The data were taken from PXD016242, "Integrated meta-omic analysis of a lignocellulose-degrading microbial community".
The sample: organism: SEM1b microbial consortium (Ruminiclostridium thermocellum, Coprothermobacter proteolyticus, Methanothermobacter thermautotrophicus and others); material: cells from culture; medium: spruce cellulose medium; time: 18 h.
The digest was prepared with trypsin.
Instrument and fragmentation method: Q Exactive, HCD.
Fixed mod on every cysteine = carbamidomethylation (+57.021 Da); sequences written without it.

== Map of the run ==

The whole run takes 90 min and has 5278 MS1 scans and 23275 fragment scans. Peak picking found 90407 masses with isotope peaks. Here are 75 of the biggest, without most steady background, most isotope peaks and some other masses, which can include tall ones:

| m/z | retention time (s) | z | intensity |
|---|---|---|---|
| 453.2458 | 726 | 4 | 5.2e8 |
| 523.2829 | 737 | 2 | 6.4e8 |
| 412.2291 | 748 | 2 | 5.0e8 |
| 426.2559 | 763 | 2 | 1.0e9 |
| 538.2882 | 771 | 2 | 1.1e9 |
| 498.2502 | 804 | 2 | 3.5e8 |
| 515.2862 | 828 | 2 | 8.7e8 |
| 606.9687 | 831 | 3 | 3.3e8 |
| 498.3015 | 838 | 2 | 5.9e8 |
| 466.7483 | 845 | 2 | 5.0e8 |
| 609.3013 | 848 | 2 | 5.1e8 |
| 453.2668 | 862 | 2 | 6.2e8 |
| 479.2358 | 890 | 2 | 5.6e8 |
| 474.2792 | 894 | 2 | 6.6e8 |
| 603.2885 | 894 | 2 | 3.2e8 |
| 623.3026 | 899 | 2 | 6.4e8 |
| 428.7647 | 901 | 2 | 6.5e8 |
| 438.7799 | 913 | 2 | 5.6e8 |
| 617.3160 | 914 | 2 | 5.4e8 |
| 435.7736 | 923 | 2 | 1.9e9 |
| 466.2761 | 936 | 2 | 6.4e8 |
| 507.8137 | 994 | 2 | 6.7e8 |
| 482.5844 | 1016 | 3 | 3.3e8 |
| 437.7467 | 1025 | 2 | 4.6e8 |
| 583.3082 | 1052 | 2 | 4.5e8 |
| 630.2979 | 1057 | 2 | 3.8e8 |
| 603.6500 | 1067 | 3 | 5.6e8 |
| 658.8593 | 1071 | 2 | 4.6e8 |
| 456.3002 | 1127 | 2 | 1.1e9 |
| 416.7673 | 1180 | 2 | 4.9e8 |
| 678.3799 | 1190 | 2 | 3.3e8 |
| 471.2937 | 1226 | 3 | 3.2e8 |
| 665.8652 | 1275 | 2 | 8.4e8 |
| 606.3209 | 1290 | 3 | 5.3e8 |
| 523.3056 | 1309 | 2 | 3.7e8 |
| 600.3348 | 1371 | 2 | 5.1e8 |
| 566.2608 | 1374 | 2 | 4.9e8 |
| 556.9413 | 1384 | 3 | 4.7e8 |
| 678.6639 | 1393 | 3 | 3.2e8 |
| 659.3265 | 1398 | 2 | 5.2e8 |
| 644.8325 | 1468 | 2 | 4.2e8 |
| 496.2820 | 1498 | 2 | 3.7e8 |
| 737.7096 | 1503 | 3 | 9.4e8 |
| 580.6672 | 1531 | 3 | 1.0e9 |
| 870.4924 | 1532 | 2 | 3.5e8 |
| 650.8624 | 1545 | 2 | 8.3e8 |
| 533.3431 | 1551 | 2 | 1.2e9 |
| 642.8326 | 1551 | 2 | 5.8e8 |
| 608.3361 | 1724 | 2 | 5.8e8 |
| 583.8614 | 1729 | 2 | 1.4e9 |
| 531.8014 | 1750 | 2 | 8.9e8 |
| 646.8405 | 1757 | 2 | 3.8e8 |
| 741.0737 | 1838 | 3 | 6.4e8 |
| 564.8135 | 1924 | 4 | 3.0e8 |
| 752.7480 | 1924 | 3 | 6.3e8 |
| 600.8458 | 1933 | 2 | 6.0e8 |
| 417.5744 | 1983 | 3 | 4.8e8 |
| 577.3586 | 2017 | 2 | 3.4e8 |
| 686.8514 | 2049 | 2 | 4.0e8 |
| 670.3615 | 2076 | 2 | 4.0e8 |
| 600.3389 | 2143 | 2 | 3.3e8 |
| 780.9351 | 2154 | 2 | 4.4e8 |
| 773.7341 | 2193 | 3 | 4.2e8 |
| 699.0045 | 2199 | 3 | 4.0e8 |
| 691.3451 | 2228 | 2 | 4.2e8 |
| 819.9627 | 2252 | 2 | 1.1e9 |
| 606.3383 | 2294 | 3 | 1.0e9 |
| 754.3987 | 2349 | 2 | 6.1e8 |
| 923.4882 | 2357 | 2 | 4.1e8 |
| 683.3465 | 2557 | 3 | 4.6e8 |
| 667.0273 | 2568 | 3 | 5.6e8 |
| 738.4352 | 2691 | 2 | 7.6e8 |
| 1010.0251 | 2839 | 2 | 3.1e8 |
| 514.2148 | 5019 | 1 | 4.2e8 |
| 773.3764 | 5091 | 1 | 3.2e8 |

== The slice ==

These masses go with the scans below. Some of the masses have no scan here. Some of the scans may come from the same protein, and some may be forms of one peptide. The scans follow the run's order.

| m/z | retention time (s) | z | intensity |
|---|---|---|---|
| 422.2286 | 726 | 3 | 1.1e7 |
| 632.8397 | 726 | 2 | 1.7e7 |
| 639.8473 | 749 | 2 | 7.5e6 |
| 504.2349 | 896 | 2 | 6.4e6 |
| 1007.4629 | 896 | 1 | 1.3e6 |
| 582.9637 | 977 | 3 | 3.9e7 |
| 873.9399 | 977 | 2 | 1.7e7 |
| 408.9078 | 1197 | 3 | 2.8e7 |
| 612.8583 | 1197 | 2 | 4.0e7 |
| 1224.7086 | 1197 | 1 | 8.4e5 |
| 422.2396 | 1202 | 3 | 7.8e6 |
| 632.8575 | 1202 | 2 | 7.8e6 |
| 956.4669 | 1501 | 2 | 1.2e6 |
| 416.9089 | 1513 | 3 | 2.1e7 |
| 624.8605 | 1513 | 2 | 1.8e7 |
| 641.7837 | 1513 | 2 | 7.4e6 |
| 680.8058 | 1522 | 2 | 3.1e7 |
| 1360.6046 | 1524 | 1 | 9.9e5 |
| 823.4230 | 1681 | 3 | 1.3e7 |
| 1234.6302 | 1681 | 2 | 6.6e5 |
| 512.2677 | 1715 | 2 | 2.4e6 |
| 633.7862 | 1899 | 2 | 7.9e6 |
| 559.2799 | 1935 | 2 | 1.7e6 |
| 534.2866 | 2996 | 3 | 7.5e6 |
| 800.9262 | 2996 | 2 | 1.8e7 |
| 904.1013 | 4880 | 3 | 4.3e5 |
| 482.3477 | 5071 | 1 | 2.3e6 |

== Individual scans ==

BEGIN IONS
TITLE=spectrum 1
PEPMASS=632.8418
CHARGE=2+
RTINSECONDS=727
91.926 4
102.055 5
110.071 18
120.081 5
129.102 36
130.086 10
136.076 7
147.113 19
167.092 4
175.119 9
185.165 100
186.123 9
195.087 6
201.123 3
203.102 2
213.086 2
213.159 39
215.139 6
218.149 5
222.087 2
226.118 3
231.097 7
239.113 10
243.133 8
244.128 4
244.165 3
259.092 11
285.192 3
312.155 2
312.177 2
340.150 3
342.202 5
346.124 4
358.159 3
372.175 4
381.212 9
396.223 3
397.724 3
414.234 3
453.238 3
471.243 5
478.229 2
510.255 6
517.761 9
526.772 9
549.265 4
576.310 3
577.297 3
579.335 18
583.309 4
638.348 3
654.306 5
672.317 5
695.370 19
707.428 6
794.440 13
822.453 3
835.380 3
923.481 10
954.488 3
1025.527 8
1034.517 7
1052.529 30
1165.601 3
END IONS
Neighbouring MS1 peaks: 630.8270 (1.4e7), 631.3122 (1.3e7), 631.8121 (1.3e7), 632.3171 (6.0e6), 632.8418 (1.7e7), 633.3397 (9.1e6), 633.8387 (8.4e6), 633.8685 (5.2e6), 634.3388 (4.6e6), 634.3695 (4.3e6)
Peak assignments: 102.055 (immonium E), 129.102 (y1-H2O), 130.086 (y1-NH3), 136.076 (immonium Y), 147.113 (y1), 185.165 (a2), 186.123 (internal-GK), 201.123 (y2-NH3), 213.159 (b2), 215.139 (internal-IE-CO), 218.149 (y2), 231.097 (internal-EE-CO), 243.133 (internal-IE), 259.092 (internal-EE), 285.192 (internal-VGK), 340.150 (internal-EEV-H2O), 342.202 (b3), 358.159 (internal-EEV), 372.175 (internal-IEE), 381.212 (y3), 397.724 (y7²⁺), 414.234 (internal-EVGK), 471.243 (b4), 478.229 (internal-GKEY), 510.255 (y4), 517.761 (y9-H2O²⁺), 583.309 (y10²⁺), 638.348 (y5), 695.370 (y6), 794.440 (y7), 923.481 (y8), 1034.517 (y9-H2O), 1052.529 (y9), 1165.601 (y10)
Putative peptide: VIEEVGKEYAK, very strong

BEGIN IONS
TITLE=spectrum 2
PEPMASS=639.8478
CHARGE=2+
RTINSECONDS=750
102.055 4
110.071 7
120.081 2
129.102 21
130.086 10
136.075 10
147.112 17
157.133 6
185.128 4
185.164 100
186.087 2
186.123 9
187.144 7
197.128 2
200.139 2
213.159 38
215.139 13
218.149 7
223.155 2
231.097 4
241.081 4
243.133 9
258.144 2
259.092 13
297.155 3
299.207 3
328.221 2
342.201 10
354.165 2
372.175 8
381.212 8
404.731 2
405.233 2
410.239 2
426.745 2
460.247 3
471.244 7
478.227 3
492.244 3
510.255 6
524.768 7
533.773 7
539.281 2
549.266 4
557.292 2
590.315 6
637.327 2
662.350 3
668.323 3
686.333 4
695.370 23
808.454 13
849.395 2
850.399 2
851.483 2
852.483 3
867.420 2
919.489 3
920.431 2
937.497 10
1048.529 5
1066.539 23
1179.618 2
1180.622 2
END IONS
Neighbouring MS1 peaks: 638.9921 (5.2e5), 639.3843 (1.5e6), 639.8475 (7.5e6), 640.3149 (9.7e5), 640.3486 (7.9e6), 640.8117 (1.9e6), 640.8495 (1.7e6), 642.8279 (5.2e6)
Peak assignments: none made
Putative peptide: no reliable match

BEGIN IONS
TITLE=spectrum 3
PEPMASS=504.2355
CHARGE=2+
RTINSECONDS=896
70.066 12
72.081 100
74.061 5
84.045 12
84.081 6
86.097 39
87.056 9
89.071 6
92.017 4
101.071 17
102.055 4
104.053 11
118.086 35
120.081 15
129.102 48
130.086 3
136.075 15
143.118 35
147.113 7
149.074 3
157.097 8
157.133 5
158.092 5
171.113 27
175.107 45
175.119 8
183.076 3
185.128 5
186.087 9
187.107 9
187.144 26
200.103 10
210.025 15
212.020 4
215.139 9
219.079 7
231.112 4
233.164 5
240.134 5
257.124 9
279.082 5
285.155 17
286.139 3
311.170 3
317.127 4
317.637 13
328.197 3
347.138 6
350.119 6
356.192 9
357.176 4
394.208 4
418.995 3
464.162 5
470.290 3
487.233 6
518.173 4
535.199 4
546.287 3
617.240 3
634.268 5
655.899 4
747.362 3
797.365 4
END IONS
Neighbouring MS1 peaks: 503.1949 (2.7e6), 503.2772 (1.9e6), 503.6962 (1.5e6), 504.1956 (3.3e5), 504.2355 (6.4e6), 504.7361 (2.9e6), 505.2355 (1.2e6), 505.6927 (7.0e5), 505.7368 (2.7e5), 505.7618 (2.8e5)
Peak assignments: 72.081 (immonium V), 84.045 (immonium Q-NH3), 87.056 (immonium N), 101.071 (immonium Q), 104.053 (immonium M), 118.086 (y1), 143.118 (a2), 157.097 (y2-H2O), 158.092 (internal-AN-CO), 171.113 (b2), 175.107 (y2), 186.087 (internal-AN), 200.103 (internal-AQ), 219.079 (internal-M[Oxidation]A), 257.124 (internal-ANA), 279.082 (internal-MM[Oxidation]), 285.155 (b3), 286.139 (y3-NH3), 317.127 (internal-NAM), 328.197 (a4), 347.138 (internal-M[Oxidation]AQ), 350.119 (internal-AMM[Oxidation]), 356.192 (b4), 357.176 (y4-NH3), 464.162 (internal-NAMM[Oxidation]), 487.233 (b5), 617.240 (b6-NH3), 634.268 (b6)
Putative peptide: VANAMM[Oxidation]AQGV, strong

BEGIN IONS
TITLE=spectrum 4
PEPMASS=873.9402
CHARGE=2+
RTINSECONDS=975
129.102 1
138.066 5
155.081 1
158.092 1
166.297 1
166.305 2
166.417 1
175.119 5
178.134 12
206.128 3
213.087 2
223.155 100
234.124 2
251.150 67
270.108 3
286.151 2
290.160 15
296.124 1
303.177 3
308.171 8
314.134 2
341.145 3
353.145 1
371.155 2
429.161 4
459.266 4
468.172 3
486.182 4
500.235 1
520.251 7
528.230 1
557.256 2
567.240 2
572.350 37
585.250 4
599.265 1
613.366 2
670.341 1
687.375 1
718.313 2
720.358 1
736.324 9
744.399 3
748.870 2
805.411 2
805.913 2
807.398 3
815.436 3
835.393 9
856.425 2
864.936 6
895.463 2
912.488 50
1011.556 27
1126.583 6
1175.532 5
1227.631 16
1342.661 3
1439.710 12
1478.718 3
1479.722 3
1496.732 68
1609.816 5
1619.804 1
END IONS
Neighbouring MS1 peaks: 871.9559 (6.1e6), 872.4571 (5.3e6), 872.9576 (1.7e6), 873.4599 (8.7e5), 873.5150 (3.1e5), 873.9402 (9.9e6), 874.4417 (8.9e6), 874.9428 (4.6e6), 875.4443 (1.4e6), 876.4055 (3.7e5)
Peak assignments: 155.081 (internal-GP), 158.092 (y1-NH3), 175.119 (y1), 213.087 (internal-PD), 223.155 (a2), 251.150 (b2), 270.108 (internal-GPD), 286.151 (y3-NH3), 290.160 (b3-H2O), 296.124 (internal-PDT-H2O), 303.177 (y3), 308.171 (b3), 314.134 (internal-PDT), 341.145 (internal-PAGD), 371.155 (internal-GPDT), 429.161 (internal-PDTD), 459.266 (y5), 520.251 (b5), 528.230 (internal-PDTDV), 572.350 (y6), 687.375 (y7), 718.313 (b7-H2O), 720.358 (y15²⁺), 736.324 (b7), 744.399 (y8), 748.870 (y16²⁺), 805.411 (y17²⁺), 805.913 (y17²⁺ iso1), 807.398 (a8), 815.436 (y9), 835.393 (b8), 864.936 (precursor-H2O²⁺), 895.463 (y10-NH3), 912.488 (y10), 1011.556 (y11), 1126.583 (y12), 1175.532 (b12), 1227.631 (y13), 1342.661 (y14), 1439.710 (y15), 1478.718 (y16-H2O), 1479.722 (y16-H2O iso1), 1496.732 (y16), 1609.816 (y17)
Putative peptide: HIGPDTDVPAGDIGVGAR, very strong

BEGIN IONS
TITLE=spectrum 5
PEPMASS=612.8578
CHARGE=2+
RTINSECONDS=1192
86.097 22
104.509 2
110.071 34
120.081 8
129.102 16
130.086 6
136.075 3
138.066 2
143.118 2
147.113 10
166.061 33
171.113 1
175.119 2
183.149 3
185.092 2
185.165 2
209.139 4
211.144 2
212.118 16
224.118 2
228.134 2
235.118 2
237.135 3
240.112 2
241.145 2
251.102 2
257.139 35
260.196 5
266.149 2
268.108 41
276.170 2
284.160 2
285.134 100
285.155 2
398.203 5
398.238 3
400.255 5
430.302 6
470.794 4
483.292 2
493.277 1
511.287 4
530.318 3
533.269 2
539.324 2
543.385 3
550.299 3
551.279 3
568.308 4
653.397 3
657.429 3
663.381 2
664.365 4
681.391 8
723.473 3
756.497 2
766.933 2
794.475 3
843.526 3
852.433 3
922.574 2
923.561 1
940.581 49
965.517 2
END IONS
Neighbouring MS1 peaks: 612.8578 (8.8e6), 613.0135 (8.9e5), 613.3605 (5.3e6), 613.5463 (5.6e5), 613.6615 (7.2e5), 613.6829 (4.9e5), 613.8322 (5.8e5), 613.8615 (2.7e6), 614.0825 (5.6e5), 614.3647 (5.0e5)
Peak assignments: 86.097 (immonium L/I), 110.071 (immonium H), 120.081 (immonium F), 129.102 (y1-H2O), 130.086 (y1-NH3), 143.118 (internal-LG-CO), 147.113 (y1), 171.113 (internal-LG), 185.092 (internal-PS), 228.134 (internal-NL), 235.118 (internal-HP), 257.139 (a2), 260.196 (y2), 266.149 (internal-PSV-H2O), 284.160 (internal-PSV), 285.134 (b2), 285.155 (internal-NLG), 398.203 (internal-PSVN), 398.238 (internal-NLGI), 430.302 (y4), 470.794 (y9²⁺), 511.287 (internal-PSVNL), 530.318 (y10-H2O²⁺), 539.324 (y10²⁺), 543.385 (y5), 568.308 (internal-PSVNLG), 657.429 (y6), 756.497 (y7), 843.526 (y8), 852.433 (b8), 922.574 (y9-H2O), 923.561 (y9-NH3), 940.581 (y9), 965.517 (b9)
Putative peptide: FHPSVNLGIIK, very strong

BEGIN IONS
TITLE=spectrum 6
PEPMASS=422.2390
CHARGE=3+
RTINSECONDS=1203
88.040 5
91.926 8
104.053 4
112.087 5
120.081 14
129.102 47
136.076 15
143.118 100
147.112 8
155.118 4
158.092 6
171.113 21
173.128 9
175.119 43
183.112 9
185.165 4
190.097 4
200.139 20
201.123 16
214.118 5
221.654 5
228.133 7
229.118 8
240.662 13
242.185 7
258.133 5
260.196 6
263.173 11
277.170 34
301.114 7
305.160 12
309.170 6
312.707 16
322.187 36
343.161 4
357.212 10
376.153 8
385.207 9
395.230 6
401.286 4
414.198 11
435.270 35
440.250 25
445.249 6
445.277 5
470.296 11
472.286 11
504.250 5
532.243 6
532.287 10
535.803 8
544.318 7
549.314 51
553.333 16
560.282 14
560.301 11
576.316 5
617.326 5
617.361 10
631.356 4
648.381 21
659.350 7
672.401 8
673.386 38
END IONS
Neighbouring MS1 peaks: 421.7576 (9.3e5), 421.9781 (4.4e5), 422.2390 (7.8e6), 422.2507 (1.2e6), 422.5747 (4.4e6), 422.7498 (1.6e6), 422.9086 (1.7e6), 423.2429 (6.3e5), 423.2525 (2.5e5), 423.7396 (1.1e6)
Peak assignments: 88.040 (immonium D), 104.053 (immonium M), 112.087 (immonium R-NH3), 120.081 (immonium F), 158.092 (y1-NH3), 175.119 (y1), 242.185 (b2), 305.160 (y2-NH3), 309.170 (b5²⁺), 322.187 (y2), 357.212 (b3), 376.153 (internal-DIM[Oxidation]), 435.270 (y3), 470.296 (b4), 504.250 (internal-KDIM[Oxidation]), 532.287 (y4-NH3), 544.318 (y9-CH4SO²⁺), 549.314 (y4), 553.333 (b5-CH4SO), 576.316 (y9²⁺), 617.326 (b5), 631.356 (y5-NH3), 648.381 (y5)
Putative peptide: LKDIM[Oxidation]VNIFR, very strong

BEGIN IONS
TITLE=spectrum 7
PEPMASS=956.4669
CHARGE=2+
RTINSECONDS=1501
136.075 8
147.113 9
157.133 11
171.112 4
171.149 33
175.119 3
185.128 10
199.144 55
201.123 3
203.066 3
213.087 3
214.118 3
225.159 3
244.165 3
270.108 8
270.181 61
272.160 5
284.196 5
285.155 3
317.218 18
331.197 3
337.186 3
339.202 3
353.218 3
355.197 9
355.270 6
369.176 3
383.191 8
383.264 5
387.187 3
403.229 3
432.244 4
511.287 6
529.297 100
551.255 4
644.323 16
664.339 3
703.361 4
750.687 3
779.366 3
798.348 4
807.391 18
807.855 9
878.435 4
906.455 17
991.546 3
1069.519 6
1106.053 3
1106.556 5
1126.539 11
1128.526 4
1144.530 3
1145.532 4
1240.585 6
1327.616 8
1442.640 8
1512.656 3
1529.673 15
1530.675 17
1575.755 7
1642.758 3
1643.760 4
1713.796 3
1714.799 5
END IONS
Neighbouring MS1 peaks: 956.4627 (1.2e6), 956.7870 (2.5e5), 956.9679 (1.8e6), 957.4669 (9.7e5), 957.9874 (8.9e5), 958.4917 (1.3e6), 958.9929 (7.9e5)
Peak assignments: 136.075 (immonium Y), 147.113 (y1), 157.133 (internal-AL-CO), 171.112 (internal-VA), 171.149 (a2), 185.128 (internal-AL), 199.144 (b2), 201.123 (internal-LS), 203.066 (internal-SD), 213.087 (internal-DP), 270.108 (internal-PDG), 270.181 (b3), 272.160 (internal-ALS), 284.196 (internal-VAL), 317.218 (y3), 355.270 (a4), 383.191 (internal-PDGI), 383.264 (b4), 387.187 (internal-ALSD), 432.244 (y4), 511.287 (y5-H2O), 529.297 (y5), 644.323 (y6), 807.391 (y7), 906.455 (y8), 1069.519 (y9), 1126.539 (y10), 1240.585 (y11), 1327.616 (y12), 1442.640 (y13), 1512.656 (y14-NH3), 1529.673 (y14), 1530.675 (y14 iso1), 1642.758 (y15), 1643.760 (y15 iso1), 1713.796 (y16), 1714.799 (y16 iso1)
Putative peptide: VVALSDSNGYVYDPDGIK, very strong

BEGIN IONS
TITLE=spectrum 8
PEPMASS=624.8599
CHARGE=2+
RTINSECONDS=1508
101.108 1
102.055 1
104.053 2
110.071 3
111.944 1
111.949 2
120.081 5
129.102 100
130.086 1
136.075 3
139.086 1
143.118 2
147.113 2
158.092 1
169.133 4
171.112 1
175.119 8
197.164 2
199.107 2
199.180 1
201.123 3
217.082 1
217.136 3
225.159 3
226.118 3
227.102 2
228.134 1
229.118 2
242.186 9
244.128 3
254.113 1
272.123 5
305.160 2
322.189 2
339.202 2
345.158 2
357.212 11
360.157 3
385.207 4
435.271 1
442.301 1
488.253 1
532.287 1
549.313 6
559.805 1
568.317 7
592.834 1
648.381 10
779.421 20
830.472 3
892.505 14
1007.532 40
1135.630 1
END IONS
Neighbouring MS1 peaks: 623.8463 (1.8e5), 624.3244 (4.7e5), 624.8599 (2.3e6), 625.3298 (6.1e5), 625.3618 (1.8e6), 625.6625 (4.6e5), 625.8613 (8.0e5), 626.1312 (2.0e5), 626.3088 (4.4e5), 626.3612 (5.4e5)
Against scan 6, this peptide measures about 15.99 Da lighter. The peaks in common include scan 6's b2, b3, y1, y2, y3, y4 and y5. Moved by the same mass, divided by the ion's charge: that scan's y9²⁺ to 568.317.
Peak assignments: 101.108 (immonium K), 104.053 (immonium M), 120.081 (immonium F), 158.092 (y1-NH3), 175.119 (y1), 201.123 (internal-DI-CO), 225.159 (b2-NH3), 228.134 (internal-NI), 229.118 (internal-DI), 242.186 (b2), 244.128 (internal-KD), 305.160 (y2-NH3), 322.189 (y2), 339.202 (b3-H2O), 345.158 (internal-MVN), 357.212 (b3), 360.157 (internal-DIM), 435.271 (y3), 488.253 (internal-KDIM), 532.287 (y4-NH3), 549.313 (y4), 559.805 (y9-NH3²⁺), 568.317 (y9²⁺), 648.381 (y5), 779.421 (y6), 892.505 (y7), 1007.532 (y8), 1135.630 (y9)
Putative peptide: LKDIMVNIFR, very strong

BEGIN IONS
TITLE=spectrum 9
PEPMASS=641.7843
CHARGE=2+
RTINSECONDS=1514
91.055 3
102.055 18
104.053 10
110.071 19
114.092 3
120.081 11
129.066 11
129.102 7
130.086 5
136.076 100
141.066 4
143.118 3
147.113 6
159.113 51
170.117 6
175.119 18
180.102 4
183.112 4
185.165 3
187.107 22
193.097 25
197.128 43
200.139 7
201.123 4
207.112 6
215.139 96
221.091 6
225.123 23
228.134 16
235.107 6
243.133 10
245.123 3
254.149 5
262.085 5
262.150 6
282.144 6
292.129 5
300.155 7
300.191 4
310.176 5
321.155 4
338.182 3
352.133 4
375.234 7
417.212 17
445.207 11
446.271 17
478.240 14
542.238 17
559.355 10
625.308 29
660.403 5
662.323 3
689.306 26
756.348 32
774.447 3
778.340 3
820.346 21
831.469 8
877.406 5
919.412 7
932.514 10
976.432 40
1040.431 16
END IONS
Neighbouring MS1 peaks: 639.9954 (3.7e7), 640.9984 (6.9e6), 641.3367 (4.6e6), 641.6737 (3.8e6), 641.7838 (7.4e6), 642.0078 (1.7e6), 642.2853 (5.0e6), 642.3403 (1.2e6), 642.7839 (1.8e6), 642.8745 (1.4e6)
Peak assignments: 102.055 (a1), 104.053 (immonium M), 120.081 (immonium F), 136.076 (immonium Y), 175.119 (y1), 193.097 (internal-GY-CO), 215.139 (a2), 221.091 (internal-GY), 225.123 (b2-H2O), 243.133 (b2), 282.144 (b3-H2O), 300.155 (b3), 321.155 (y2-NH3), 338.182 (y2), 352.133 (internal-GYM), 445.207 (b4-H2O), 478.240 (y4-CH4SO), 542.238 (y4), 625.308 (y5-CH4SO), 689.306 (y5), 756.348 (y6-CH4SO), 820.346 (y6), 919.412 (y7-CH4SO), 976.432 (y8-CH4SO), 1040.431 (y8)
Putative peptide: EIGYMFGM[Oxidation]YR, very strong

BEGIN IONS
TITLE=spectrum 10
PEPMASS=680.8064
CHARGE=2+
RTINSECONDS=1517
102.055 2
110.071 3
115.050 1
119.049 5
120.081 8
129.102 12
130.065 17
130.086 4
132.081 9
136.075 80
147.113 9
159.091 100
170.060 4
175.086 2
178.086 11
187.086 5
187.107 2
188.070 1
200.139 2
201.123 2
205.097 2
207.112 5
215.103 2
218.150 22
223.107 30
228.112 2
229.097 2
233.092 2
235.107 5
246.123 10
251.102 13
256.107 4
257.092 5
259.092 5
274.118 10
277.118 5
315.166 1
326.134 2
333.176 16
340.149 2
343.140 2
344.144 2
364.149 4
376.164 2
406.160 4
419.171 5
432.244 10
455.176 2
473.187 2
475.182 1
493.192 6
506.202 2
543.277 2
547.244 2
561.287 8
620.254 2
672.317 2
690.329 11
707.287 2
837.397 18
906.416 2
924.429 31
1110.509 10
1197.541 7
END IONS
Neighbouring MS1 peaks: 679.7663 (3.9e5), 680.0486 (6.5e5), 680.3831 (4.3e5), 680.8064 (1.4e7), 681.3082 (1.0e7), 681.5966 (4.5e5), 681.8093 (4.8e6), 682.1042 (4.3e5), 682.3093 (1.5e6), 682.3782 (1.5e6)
Peak assignments: 102.055 (immonium E), 120.081 (immonium F), 129.102 (y1-H2O), 130.086 (y1-NH3), 136.075 (immonium Y), 147.113 (y1), 159.091 (immonium W), 187.107 (internal-VD-CO), 200.139 (y2-H2O), 201.123 (y2-NH3), 207.112 (internal-SF-CO), 215.103 (internal-VD), 218.150 (y2), 223.107 (a2), 233.092 (b2-H2O), 235.107 (internal-SF), 246.123 (internal-SW-CO), 251.102 (b2), 256.107 (internal-SW-H2O), 259.092 (internal-EE), 274.118 (internal-SW), 277.118 (internal-FE), 315.166 (y3-H2O), 326.134 (internal-EVD-H2O), 333.176 (y3), 344.144 (internal-EVD), 364.149 (internal-SFE), 406.160 (internal-FEE), 419.171 (b3-H2O), 432.244 (y4), 473.187 (internal-EEVD), 493.192 (internal-SFEE), 506.202 (b4-H2O), 543.277 (y5-H2O), 547.244 (y9-NH3²⁺), 561.287 (y5), 672.317 (y6-H2O), 690.329 (y6), 837.397 (y7), 906.416 (y8-H2O), 924.429 (y8), 1110.509 (y9), 1197.541 (y10)
Putative peptide: YSWSFEEVDAK, very strong

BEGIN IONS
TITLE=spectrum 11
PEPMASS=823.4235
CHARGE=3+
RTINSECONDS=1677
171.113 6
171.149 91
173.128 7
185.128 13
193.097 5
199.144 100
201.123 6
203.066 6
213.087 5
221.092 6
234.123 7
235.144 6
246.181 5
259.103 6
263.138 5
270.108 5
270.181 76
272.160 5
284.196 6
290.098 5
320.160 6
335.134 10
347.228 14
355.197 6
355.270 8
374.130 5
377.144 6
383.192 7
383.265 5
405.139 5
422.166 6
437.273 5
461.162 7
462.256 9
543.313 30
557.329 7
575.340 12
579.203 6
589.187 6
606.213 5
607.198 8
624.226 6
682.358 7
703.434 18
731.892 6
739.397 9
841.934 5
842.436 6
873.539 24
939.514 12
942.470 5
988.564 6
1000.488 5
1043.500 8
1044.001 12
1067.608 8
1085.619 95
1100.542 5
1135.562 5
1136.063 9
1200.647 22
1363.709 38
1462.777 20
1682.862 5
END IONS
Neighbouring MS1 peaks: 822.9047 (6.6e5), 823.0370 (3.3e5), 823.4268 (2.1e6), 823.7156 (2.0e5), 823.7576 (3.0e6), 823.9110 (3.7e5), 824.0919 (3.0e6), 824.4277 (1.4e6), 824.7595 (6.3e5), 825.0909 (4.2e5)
Compared with scan 7, the neutral mass is about 556.33 Da heavier. The peaks in common include that scan's b2, b3 and b4. Moved by the same mass: that scan's y1 to 703.434 (y6 here), y3 to 873.539 (y8 here), y4 to 988.564 (y9 here), y5 to 1085.619 (y10 here), y6 to 1200.647 (y11 here).
Peak assignments: 171.113 (internal-VA), 171.149 (a2), 173.128 (internal-LS-CO), 185.128 (internal-AL), 193.097 (internal-GY-CO), 199.144 (b2), 201.123 (internal-LS), 203.066 (internal-SD), 213.087 (internal-DP), 221.092 (internal-GY), 235.144 (internal-YV-CO), 246.181 (y2), 259.103 (internal-SNG), 263.138 (internal-YV), 270.108 (internal-PDG), 270.181 (b3), 272.160 (internal-ALS), 284.196 (internal-VAL), 290.098 (internal-SDS), 320.160 (internal-GYV), 335.134 (internal-NGY), 347.228 (y3), 355.270 (a4), 374.130 (internal-DSNG), 383.192 (internal-PDGI), 383.265 (b4), 422.166 (internal-SNGY), 437.273 (y8²⁺), 462.256 (y4), 543.313 (y10²⁺), 557.329 (y5-H2O), 575.340 (y5), 682.358 (y12²⁺), 703.434 (y6), 731.892 (y13²⁺), 841.934 (y15²⁺), 842.436 (y15²⁺ iso1), 873.539 (y8), 942.470 (y17²⁺), 988.564 (y9), 1043.500 (y19²⁺), 1044.001 (y19²⁺ iso1), 1067.608 (y10-H2O), 1085.619 (y10), 1135.562 (y21²⁺), 1136.063 (y21²⁺ iso1), 1200.647 (y11), 1363.709 (y12), 1462.777 (y13), 1682.862 (y15)
Putative peptide: VVALSDSNGYVYDPDGIKLDTVK, very strong

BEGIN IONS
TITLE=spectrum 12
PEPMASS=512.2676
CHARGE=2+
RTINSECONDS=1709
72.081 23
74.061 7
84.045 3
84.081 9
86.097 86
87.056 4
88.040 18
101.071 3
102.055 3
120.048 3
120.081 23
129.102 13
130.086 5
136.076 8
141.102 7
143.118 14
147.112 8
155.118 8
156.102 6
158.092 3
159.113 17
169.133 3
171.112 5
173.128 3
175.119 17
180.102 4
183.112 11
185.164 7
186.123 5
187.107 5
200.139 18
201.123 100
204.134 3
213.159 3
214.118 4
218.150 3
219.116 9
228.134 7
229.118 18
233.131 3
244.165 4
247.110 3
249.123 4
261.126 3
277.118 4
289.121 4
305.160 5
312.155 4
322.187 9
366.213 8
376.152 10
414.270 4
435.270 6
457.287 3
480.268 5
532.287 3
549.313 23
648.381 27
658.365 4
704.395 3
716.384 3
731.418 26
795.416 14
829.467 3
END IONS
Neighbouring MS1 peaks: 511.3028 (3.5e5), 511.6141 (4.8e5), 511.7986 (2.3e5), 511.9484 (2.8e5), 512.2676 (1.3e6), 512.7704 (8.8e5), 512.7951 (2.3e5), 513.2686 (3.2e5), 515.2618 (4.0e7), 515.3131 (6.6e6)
Relative to scan 6, this peptide measures about 241.17 Da lighter. The peaks in common include that scan's y1, y2, y3, y4 and y5. Shifted by that mass: that scan's b4 to 229.118 (b2 here), b5 to 376.152 (b3 here).
Peak assignments: 72.081 (immonium V), 86.097 (immonium L/I), 87.056 (immonium N), 88.040 (a1), 120.081 (immonium F), 158.092 (y1-NH3), 175.119 (y1), 186.123 (internal-VN-CO), 200.139 (internal-NI-CO), 201.123 (a2), 214.118 (internal-VN), 219.116 (internal-M[Oxidation]V-CO), 228.134 (internal-NI), 229.118 (b2), 233.131 (internal-IM[Oxidation]-CO), 247.110 (internal-M[Oxidation]V), 261.126 (internal-IM[Oxidation]), 305.160 (y2-NH3), 312.155 (b3-CH4SO), 322.187 (y2), 376.152 (b3), 435.270 (y3), 480.268 (precursor-CH4SO²⁺), 532.287 (y4-NH3), 549.313 (y4), 648.381 (y5), 731.418 (y6-CH4SO), 795.416 (y6)
Putative peptide: DIM[Oxidation]VNIFR, very strong

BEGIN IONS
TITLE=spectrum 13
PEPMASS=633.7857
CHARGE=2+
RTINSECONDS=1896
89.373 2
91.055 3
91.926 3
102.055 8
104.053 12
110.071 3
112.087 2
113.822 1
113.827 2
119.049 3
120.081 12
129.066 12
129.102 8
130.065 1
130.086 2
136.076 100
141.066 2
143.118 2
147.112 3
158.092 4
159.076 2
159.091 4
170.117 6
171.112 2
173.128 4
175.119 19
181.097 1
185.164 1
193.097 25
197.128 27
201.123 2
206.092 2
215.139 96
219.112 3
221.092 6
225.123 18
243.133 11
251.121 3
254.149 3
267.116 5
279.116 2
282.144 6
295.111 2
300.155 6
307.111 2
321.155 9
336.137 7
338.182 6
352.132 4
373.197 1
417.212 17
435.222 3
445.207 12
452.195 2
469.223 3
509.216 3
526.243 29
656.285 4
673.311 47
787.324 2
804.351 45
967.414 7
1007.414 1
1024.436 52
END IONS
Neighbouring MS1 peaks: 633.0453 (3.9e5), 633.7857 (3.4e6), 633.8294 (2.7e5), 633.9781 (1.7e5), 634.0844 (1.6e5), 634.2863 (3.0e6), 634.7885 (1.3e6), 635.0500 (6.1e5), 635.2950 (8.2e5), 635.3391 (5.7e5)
Compared with scan 9, the neutral mass is about 16.00 Da lighter. The peaks in common include that scan's b2, b3, y1 and y2. Moved by the same mass: that scan's y4 to 526.243, y5 to 673.311, y6 to 804.351, y8 to 1024.436.
Peak assignments: 102.055 (a1), 104.053 (immonium M), 112.087 (immonium R-NH3), 120.081 (immonium F), 136.076 (immonium Y), 143.118 (internal-IG-CO), 158.092 (y1-NH3), 171.112 (internal-IG), 175.119 (y1), 193.097 (internal-GY-CO), 215.139 (a2), 221.092 (internal-GY), 225.123 (b2-H2O), 243.133 (b2), 251.121 (internal-MF-CO), 267.116 (internal-YM-CO), 279.116 (internal-MF), 282.144 (b3-H2O), 295.111 (internal-YM), 300.155 (b3), 321.155 (y2-NH3), 336.137 (internal-MFG), 338.182 (y2), 352.132 (internal-GYM), 445.207 (b4-H2O), 452.195 (y3-NH3), 469.223 (y3), 509.216 (y4-NH3), 526.243 (y4), 656.285 (y5-NH3), 673.311 (y5), 787.324 (y6-NH3), 804.351 (y6), 967.414 (y7), 1007.414 (y8-NH3), 1024.436 (y8)
Putative peptide: EIGYMFGMYR, very strong

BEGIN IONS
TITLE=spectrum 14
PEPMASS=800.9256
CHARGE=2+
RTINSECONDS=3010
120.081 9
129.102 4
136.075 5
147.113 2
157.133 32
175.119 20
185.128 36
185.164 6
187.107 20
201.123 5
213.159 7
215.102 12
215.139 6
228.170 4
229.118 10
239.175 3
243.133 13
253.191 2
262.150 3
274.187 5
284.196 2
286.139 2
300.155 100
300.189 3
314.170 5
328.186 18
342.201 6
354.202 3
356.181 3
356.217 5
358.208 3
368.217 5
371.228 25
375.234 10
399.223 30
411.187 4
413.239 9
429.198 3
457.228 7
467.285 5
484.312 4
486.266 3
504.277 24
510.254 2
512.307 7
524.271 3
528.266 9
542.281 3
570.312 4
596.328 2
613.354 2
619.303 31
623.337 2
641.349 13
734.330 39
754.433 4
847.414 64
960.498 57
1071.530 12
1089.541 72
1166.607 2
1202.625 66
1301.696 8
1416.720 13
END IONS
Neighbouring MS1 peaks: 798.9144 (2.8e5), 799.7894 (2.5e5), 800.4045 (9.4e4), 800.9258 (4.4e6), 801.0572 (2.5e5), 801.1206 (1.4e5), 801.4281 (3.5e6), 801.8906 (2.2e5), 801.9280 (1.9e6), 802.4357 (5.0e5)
Peak assignments: 157.133 (a2), 175.119 (y1), 185.128 (b2), 185.164 (internal-VL-CO), 187.107 (internal-DV-CO), 201.123 (internal-TV), 213.159 (internal-VL), 215.102 (internal-DV), 215.139 (internal-LE-CO), 229.118 (internal-LD), 243.133 (internal-LE), 274.187 (y2), 300.155 (b3), 328.186 (internal-LDV), 342.201 (internal-VLE), 356.217 (internal-LEI), 358.208 (y3-NH3), 371.228 (a4), 375.234 (y3), 399.223 (b4), 457.228 (internal-DVLE), 484.312 (a5), 486.266 (y4-H2O), 504.277 (y4), 512.307 (b5), 613.354 (a6), 619.303 (y5), 623.337 (b6-H2O), 641.349 (b6), 734.330 (y6), 754.433 (b7), 847.414 (y7), 960.498 (y8), 1071.530 (y9-H2O), 1089.541 (y9), 1202.625 (y10), 1301.696 (y11), 1416.720 (y12)
Putative peptide: ALDVLEILDDETVR, very strong

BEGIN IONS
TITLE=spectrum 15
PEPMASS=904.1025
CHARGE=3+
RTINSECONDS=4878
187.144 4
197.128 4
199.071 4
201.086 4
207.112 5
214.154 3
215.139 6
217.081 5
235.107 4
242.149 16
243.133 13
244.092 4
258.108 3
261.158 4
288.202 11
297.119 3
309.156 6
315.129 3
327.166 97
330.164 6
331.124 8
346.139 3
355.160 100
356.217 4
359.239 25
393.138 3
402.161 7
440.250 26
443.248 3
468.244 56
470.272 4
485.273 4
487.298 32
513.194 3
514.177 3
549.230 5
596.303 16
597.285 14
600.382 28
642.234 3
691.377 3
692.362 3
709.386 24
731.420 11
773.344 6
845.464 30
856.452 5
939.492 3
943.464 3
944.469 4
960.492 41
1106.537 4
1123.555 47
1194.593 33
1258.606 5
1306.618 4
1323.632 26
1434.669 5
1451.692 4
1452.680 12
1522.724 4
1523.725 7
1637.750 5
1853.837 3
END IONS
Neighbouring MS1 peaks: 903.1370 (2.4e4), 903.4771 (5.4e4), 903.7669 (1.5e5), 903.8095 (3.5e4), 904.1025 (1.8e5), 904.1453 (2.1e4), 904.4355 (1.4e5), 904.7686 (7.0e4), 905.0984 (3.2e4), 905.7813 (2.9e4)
Peak assignments: 201.086 (b2), 258.108 (b3), 288.202 (y2), 297.119 (internal-ENA-H2O), 315.129 (internal-ENA), 331.124 (internal-SEN), 359.239 (y3), 393.138 (internal-YDN), 402.161 (internal-SENA), 470.272 (y4-NH3), 487.298 (y4), 600.382 (y5), 731.420 (y6), 845.464 (y7), 943.464 (y8-NH3), 960.492 (y8), 1106.537 (y9-NH3), 1123.555 (y9), 1194.593 (y10), 1306.618 (y11-NH3), 1323.632 (y11), 1434.669 (y12-NH3), 1451.692 (y12), 1522.724 (y13), 1523.725 (y13 iso1)
Putative peptide: Q[Deamidated]AGVIQLFSENAQEAYDNMIQAIR, moderate

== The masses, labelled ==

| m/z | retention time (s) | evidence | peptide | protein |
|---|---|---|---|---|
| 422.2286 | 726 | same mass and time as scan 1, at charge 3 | VIEEVGKEYAK | porA |
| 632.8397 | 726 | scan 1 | VIEEVGKEYAK | porA |
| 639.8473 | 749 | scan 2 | no label | - |
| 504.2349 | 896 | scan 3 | VANAMM[Oxidation]AQGV | Glutamate dehydrogenase (A3DCD3) |
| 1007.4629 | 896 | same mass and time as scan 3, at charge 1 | VANAMM[Oxidation]AQGV | Glutamate dehydrogenase (A3DCD3) |
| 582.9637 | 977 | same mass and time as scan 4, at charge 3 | HIGPDTDVPAGDIGVGAR | Glutamate dehydrogenase (A3DCD3) |
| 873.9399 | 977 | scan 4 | HIGPDTDVPAGDIGVGAR | Glutamate dehydrogenase (A3DCD3) |
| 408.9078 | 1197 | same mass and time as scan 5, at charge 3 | FHPSVNLGIIK | Glutamate dehydrogenase (A3DCD3) |
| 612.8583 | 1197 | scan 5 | FHPSVNLGIIK | Glutamate dehydrogenase (A3DCD3) |
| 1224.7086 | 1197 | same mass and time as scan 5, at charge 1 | FHPSVNLGIIK | Glutamate dehydrogenase (A3DCD3) |
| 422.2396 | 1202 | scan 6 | LKDIM[Oxidation]VNIFR | Glutamate dehydrogenase (A3DCD3) |
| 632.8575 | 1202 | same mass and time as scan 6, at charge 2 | LKDIM[Oxidation]VNIFR | Glutamate dehydrogenase (A3DCD3) |
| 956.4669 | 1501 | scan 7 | VVALSDSNGYVYDPDGIK | Glutamate dehydrogenase (A3DCD3) |
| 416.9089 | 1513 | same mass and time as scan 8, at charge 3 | LKDIMVNIFR | Glutamate dehydrogenase (A3DCD3) |
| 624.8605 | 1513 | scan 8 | LKDIMVNIFR | Glutamate dehydrogenase (A3DCD3) |
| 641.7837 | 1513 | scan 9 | EIGYMFGM[Oxidation]YR | Glutamate dehydrogenase (A3DCD3) |
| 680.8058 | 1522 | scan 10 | YSWSFEEVDAK | Glutamate dehydrogenase (A3DCD3) |
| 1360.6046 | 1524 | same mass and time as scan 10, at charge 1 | YSWSFEEVDAK | Glutamate dehydrogenase (A3DCD3) |
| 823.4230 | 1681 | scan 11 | VVALSDSNGYVYDPDGIKLDTVK | Glutamate dehydrogenase (A3DCD3) |
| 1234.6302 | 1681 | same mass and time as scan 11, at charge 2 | VVALSDSNGYVYDPDGIKLDTVK | Glutamate dehydrogenase (A3DCD3) |
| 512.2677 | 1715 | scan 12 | DIM[Oxidation]VNIFR | Glutamate dehydrogenase (A3DCD3) |
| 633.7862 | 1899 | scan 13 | EIGYMFGMYR | Glutamate dehydrogenase (A3DCD3) |
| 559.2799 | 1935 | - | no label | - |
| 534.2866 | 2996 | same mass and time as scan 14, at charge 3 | ALDVLEILDDETVR | porA |
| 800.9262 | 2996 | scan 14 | ALDVLEILDDETVR | porA |
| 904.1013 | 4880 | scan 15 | Q[Deamidated]AGVIQLFSENAQEAYDNMIQAIR (uncertain) | porA, if the peptide is right |
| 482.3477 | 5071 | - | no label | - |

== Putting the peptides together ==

- Scans 1 and 14: 2 peptides of Pyruvate synthase subunit PorA (porA, F4LRY4, Tepidanaerobacter acetatoxydans). These scans cover residues 175-188 and 235-245 of its 393 residues. Scan 15 may belong here too.
- Scans 3, 4, 5, 6, 7, 8, 9, 10, 11, 12 and 13: 9 peptides of Glutamate dehydrogenase (Cthe_0374, A3DCD3, Acetivibrio thermocellus). These scans cover residues 94-104, 154-181, 256-278, 388-408 and 435-444 of its 444 residues.